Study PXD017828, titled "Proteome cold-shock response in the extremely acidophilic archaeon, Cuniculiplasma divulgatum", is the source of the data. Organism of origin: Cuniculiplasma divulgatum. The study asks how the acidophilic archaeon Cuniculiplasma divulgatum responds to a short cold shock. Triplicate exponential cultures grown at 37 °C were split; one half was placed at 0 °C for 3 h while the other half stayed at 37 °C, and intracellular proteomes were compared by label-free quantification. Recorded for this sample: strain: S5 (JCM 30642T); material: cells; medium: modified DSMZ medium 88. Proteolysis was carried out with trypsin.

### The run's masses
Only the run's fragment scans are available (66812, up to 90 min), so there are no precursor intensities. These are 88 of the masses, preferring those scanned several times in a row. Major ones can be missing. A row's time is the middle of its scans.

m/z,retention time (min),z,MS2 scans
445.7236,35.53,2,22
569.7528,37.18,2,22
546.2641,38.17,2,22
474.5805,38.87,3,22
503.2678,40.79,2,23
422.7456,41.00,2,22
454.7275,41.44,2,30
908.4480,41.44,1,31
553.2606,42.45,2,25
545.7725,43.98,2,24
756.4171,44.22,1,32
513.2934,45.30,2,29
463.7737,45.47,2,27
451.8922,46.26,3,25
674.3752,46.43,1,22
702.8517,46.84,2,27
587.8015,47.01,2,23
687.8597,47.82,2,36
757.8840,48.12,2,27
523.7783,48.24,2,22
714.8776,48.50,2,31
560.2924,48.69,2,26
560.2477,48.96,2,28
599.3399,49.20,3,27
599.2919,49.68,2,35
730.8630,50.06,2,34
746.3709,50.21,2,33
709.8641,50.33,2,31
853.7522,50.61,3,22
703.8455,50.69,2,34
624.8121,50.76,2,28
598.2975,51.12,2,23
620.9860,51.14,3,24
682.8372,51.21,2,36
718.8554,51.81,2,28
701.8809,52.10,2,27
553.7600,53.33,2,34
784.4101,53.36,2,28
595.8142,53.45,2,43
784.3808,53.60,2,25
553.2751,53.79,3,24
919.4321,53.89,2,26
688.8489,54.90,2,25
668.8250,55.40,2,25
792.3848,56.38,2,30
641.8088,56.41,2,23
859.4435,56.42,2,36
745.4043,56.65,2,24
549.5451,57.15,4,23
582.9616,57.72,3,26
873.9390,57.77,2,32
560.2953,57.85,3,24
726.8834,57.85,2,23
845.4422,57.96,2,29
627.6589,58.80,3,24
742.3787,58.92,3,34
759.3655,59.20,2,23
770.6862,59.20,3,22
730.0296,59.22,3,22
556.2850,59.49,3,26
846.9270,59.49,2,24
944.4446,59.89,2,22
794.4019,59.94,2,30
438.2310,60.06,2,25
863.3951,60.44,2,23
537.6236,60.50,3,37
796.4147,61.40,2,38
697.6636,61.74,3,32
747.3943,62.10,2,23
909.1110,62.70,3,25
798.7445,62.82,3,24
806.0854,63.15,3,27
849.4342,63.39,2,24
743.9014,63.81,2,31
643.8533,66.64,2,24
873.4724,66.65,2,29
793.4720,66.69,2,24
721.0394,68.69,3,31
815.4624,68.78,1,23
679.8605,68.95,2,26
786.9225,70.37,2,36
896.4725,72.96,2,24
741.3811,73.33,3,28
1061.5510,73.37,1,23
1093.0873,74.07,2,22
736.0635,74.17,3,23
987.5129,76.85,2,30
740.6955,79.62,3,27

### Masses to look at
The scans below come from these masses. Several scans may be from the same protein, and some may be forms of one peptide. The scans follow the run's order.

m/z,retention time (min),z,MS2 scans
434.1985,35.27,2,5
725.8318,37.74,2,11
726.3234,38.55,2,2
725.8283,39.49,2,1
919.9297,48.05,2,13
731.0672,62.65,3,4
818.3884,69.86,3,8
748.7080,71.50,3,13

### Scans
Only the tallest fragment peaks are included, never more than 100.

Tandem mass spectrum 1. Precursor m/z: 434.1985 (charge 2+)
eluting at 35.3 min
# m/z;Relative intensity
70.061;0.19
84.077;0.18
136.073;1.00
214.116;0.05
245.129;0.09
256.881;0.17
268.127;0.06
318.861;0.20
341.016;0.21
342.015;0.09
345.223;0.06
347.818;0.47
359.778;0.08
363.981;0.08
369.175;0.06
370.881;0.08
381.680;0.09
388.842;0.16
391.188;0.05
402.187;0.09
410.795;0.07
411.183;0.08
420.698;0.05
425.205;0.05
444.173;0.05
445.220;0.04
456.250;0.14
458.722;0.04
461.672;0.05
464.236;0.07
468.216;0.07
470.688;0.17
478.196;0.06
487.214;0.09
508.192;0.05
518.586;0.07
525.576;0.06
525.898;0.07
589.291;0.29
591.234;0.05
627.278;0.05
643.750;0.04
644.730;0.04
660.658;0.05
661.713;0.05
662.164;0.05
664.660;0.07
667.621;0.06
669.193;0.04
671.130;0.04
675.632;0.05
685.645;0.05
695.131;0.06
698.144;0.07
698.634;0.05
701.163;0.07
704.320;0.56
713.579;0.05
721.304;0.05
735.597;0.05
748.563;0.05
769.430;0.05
First choice: YDDEGIR 0.90
Peak labels: 136.073 (immonium Y) | 345.223 (y3) | 456.250 (y4-H2O) | 589.291 (y5) | 704.320 (y6)

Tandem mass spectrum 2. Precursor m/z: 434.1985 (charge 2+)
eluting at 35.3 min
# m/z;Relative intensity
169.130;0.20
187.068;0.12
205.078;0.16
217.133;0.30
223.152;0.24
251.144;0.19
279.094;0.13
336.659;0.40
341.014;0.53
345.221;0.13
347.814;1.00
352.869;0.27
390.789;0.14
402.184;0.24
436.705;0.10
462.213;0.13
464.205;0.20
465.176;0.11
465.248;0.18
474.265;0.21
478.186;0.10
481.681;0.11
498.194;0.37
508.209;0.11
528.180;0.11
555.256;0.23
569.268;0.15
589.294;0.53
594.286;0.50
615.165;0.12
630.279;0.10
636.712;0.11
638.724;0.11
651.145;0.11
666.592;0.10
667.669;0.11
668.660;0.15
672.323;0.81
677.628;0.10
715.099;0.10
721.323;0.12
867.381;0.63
First choice: YDDEGIR 0.90
Peak labels: 279.094 (b2) | 345.221 (y3) | 474.265 (y4) | 589.294 (y5) | 867.381 (parent)

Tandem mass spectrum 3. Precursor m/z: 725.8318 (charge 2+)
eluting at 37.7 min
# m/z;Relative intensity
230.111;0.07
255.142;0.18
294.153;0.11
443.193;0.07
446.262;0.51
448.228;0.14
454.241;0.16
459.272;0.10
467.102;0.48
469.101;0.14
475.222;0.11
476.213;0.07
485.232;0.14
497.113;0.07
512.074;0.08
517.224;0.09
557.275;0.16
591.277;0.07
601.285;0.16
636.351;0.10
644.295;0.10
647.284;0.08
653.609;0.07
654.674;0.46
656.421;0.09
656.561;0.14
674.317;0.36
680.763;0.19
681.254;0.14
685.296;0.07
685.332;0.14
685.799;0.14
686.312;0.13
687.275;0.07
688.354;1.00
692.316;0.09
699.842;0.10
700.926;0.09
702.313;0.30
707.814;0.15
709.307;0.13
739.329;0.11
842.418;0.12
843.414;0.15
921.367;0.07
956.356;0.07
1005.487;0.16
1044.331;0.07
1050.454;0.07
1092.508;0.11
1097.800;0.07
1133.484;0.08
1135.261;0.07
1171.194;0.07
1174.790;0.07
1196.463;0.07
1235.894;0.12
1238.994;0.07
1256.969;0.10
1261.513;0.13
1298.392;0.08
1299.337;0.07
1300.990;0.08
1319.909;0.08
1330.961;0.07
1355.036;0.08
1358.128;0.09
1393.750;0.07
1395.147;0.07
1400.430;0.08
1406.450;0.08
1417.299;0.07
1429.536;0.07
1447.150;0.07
First choice: ESAASYGVEPNGGGR 0.90
Peak labels: 443.193 (y5-NH3) | 557.275 (y6) | 686.312 (y7) | 842.418 (y9) | 1005.487 (y10) | 1092.508 (y11)

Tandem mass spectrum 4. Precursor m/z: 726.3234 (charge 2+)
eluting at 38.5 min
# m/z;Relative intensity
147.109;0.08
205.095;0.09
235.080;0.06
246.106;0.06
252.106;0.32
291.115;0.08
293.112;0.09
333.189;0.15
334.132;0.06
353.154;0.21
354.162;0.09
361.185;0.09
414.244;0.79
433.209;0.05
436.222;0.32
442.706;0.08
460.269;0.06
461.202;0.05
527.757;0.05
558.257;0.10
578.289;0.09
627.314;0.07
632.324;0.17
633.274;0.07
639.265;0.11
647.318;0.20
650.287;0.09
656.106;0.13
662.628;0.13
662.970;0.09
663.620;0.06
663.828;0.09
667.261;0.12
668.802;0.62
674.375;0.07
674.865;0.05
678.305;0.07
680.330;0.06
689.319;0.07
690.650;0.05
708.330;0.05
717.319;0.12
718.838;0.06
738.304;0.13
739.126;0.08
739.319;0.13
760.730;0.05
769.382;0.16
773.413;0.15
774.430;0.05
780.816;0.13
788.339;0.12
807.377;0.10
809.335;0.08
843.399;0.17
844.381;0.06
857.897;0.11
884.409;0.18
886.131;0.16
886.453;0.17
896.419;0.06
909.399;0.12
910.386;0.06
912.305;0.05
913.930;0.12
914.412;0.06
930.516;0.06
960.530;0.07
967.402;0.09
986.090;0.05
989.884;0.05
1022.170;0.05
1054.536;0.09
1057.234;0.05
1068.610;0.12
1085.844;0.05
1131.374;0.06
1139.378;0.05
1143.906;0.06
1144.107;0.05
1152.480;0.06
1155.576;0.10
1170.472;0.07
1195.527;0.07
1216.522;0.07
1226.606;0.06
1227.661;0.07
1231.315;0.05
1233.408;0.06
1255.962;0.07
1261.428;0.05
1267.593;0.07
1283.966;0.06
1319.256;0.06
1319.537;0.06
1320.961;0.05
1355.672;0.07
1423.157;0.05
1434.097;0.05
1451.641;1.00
First choice: ESAASYGVEPN(deam)GGGR 0.35
Peak labels: 461.202 (y5) | 558.257 (y6) | 717.319 (parent-H2O++) | 843.399 (y9) | 1451.641 (parent)

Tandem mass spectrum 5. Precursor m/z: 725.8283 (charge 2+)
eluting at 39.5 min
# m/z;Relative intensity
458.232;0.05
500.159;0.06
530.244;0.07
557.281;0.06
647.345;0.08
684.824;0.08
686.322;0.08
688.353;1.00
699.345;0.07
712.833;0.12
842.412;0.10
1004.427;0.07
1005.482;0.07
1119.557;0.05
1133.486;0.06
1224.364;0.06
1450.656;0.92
Same precursor as scan 3, but 2 min later. Shared peaks include that scan's y6, y7, y9 and y10.
First choice: ESAASYGVEPNGGGR 0.90
Peak labels: 557.281 (y6) | 686.322 (y7) | 842.412 (y9) | 1005.482 (y10) | 1450.656 (parent)

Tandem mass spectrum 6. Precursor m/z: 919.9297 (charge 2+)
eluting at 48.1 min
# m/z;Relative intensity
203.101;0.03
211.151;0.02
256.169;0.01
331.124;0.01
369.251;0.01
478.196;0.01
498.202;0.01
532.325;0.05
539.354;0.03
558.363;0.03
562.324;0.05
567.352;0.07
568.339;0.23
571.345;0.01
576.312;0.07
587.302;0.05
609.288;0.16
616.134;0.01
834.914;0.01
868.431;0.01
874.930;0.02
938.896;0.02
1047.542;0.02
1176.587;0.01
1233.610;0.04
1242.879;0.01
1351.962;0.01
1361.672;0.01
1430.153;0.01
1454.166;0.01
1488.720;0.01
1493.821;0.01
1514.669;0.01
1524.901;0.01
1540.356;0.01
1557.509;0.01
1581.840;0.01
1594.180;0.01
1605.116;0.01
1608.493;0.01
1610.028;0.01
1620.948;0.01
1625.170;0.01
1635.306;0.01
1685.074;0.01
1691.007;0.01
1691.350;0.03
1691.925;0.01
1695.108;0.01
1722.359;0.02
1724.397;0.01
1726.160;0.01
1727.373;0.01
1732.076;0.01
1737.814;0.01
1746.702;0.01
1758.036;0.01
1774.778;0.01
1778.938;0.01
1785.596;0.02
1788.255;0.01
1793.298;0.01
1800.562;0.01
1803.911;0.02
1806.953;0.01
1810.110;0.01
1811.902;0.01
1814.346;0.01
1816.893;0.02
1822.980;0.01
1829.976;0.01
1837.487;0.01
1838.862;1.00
First choice: NSEFQGEGTSSGEGIAIR 0.90
Peak labels: 331.124 (b3) | 478.196 (b4) | 1047.542 (y11) | 1176.587 (y12) | 1233.610 (y13) | 1361.672 (y14) | 1838.862 (parent)

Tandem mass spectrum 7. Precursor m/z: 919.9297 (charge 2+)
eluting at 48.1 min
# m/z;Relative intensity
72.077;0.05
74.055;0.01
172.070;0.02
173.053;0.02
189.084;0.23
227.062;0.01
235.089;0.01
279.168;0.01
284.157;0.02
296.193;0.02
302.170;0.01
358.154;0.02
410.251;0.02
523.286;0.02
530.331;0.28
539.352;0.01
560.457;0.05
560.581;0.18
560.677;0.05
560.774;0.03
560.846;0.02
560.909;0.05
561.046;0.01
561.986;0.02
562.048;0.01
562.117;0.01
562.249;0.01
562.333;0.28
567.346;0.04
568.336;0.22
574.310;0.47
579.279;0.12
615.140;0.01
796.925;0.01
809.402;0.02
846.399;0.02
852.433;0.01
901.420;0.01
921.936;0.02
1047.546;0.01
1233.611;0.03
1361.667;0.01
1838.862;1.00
Same precursor as scan 6 and at about the same time. Shared peaks include scan 6's y11, y13 and y14.
First choice: NSEFQGEGTSSGEGIAIR 0.60
Peak labels: 1047.546 (y11) | 1233.611 (y13) | 1361.667 (y14) | 1838.862 (parent)

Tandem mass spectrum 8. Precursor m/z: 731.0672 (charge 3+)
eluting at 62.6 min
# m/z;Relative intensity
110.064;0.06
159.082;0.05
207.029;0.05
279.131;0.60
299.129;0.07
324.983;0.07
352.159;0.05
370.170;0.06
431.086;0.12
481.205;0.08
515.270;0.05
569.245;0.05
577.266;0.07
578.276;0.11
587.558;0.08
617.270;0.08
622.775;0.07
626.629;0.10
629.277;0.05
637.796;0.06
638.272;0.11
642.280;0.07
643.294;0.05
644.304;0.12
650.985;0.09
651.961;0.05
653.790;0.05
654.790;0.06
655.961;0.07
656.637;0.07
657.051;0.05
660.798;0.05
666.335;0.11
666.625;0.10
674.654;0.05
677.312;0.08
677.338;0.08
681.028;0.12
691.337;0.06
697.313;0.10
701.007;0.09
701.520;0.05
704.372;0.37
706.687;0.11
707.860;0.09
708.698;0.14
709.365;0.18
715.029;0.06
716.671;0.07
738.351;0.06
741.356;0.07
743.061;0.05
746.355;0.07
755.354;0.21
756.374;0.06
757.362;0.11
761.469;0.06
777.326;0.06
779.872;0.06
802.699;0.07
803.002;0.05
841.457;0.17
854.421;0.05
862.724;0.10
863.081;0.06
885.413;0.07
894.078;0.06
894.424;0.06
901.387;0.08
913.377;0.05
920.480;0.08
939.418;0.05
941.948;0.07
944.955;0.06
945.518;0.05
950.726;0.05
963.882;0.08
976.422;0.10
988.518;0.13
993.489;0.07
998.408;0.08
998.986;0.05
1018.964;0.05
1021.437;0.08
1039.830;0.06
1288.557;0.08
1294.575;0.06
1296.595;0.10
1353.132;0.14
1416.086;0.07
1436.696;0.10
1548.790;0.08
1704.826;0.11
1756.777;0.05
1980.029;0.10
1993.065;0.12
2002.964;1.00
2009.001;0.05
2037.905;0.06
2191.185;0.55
First choice: no confident match

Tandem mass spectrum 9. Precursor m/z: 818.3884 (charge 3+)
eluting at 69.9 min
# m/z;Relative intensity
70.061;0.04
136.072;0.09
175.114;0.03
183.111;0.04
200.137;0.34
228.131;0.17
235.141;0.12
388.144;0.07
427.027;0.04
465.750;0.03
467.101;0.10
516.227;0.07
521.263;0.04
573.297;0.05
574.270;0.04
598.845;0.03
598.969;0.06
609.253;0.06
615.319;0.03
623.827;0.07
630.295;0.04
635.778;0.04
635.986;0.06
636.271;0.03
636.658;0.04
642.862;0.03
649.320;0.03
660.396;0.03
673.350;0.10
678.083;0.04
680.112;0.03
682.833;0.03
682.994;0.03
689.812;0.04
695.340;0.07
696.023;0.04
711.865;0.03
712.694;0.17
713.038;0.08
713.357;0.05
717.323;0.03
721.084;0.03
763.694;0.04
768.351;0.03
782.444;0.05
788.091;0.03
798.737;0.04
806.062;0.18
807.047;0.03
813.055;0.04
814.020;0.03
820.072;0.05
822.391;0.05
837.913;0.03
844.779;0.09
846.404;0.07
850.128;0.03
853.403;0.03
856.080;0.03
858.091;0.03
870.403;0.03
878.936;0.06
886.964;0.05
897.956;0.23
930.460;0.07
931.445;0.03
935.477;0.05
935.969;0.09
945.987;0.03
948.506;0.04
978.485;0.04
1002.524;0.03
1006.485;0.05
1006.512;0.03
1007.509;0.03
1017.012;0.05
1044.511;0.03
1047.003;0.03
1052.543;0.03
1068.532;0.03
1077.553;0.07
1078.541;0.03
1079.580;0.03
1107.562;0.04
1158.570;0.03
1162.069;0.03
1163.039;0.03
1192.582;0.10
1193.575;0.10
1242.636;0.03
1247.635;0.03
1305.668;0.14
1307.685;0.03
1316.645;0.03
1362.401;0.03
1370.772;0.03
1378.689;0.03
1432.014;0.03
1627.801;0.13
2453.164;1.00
First choice: MSTTYIEPGQHTFDELVEDIK 0.90
Peak labels: 673.350 (y11++) | 878.936 (y15++) | 935.477 (y16++) | 1017.012 (y17++) | 1107.562 (y9) | 1627.801 (y14)

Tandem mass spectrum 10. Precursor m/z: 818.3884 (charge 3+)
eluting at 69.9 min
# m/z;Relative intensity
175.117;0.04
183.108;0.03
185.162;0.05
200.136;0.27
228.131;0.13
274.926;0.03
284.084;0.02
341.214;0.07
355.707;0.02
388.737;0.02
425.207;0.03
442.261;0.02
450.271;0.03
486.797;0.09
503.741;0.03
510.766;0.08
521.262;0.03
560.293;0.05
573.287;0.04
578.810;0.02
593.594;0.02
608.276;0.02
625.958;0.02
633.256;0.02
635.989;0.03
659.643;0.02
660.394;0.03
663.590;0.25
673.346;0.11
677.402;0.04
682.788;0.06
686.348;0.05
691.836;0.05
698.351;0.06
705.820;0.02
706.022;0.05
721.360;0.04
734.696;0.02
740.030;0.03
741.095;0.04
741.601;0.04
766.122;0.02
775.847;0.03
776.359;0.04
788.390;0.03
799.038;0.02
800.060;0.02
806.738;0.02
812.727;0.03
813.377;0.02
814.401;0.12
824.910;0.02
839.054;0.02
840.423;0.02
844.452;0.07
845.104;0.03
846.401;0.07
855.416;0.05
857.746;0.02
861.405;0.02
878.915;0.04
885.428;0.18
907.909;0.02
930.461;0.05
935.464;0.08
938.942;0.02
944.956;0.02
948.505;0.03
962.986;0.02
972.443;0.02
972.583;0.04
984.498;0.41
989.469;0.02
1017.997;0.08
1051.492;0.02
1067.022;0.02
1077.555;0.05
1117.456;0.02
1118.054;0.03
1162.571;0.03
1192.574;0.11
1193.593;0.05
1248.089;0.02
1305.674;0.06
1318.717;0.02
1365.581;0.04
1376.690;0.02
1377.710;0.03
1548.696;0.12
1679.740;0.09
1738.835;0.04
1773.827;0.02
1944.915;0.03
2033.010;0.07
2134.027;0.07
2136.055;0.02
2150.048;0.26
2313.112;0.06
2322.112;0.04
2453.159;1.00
First choice: MSTTYIEPGQHTFDELVEDIK 0.90
Peak labels: 673.346 (y11++) | 812.727 (parent-NH3+++) | 814.401 (y14++) | 878.915 (y15++) | 935.464 (y16++) | 1118.054 (y19++) | 1738.835 (y15-H2O) | 2033.010 (y17) | 2134.027 (y18) | 2322.112 (y20) | 2453.159 (parent)

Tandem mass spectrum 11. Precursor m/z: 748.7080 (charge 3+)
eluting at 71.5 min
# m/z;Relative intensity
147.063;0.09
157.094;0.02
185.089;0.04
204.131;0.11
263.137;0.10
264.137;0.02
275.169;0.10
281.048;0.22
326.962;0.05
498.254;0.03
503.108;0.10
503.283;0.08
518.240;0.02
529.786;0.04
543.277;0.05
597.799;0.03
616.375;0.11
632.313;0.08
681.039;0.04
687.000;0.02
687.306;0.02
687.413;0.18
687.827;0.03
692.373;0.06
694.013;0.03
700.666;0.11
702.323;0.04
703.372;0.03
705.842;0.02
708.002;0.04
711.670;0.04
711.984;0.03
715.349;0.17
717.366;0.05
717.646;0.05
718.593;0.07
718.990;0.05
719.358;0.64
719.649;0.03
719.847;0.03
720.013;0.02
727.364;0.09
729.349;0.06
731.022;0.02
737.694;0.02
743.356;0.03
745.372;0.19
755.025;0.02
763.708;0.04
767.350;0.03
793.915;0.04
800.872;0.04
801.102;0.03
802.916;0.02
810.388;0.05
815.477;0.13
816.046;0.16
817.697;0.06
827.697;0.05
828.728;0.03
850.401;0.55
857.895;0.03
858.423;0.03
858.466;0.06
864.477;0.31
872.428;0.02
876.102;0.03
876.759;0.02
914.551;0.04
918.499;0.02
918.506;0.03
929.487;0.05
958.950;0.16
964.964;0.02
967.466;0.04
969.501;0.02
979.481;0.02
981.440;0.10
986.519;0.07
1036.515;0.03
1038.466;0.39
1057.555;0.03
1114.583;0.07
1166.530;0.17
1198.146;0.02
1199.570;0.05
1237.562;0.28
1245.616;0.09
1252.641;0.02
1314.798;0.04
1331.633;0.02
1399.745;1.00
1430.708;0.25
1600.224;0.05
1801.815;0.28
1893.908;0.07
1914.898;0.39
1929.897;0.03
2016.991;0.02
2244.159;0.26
First choice: not identified

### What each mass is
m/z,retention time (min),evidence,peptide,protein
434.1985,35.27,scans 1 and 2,YDDEGIR,U62 family protease subunit B (A0A1N5T917)
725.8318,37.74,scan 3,ESAASYGVEPNGGGR,U62 family protease subunit B (A0A1N5T917)
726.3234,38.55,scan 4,ESAASYGVEPN(deam)GGGR (only a guess),"U62 family protease subunit B (A0A1N5T917), if the peptide is right"
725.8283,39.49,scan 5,ESAASYGVEPNGGGR,U62 family protease subunit B (A0A1N5T917)
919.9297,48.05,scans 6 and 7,NSEFQGEGTSSGEGIAIR,U62 family protease subunit B (A0A1N5T917)
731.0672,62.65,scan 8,unknown,-
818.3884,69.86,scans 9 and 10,MSTTYIEPGQHTFDELVEDIK,U62 family protease subunit B (A0A1N5T917)
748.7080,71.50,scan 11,unknown,-

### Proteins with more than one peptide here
- Scans 1, 2, 3, 5, 6, 9 and 10: 4 peptides of U62 family protease subunit B (CPM_0476, A0A1N5T917). These scans cover residues 35-52, 293-299, 319-333 and 345-365 of its 460 residues. Scans 4 and 7 may belong here too.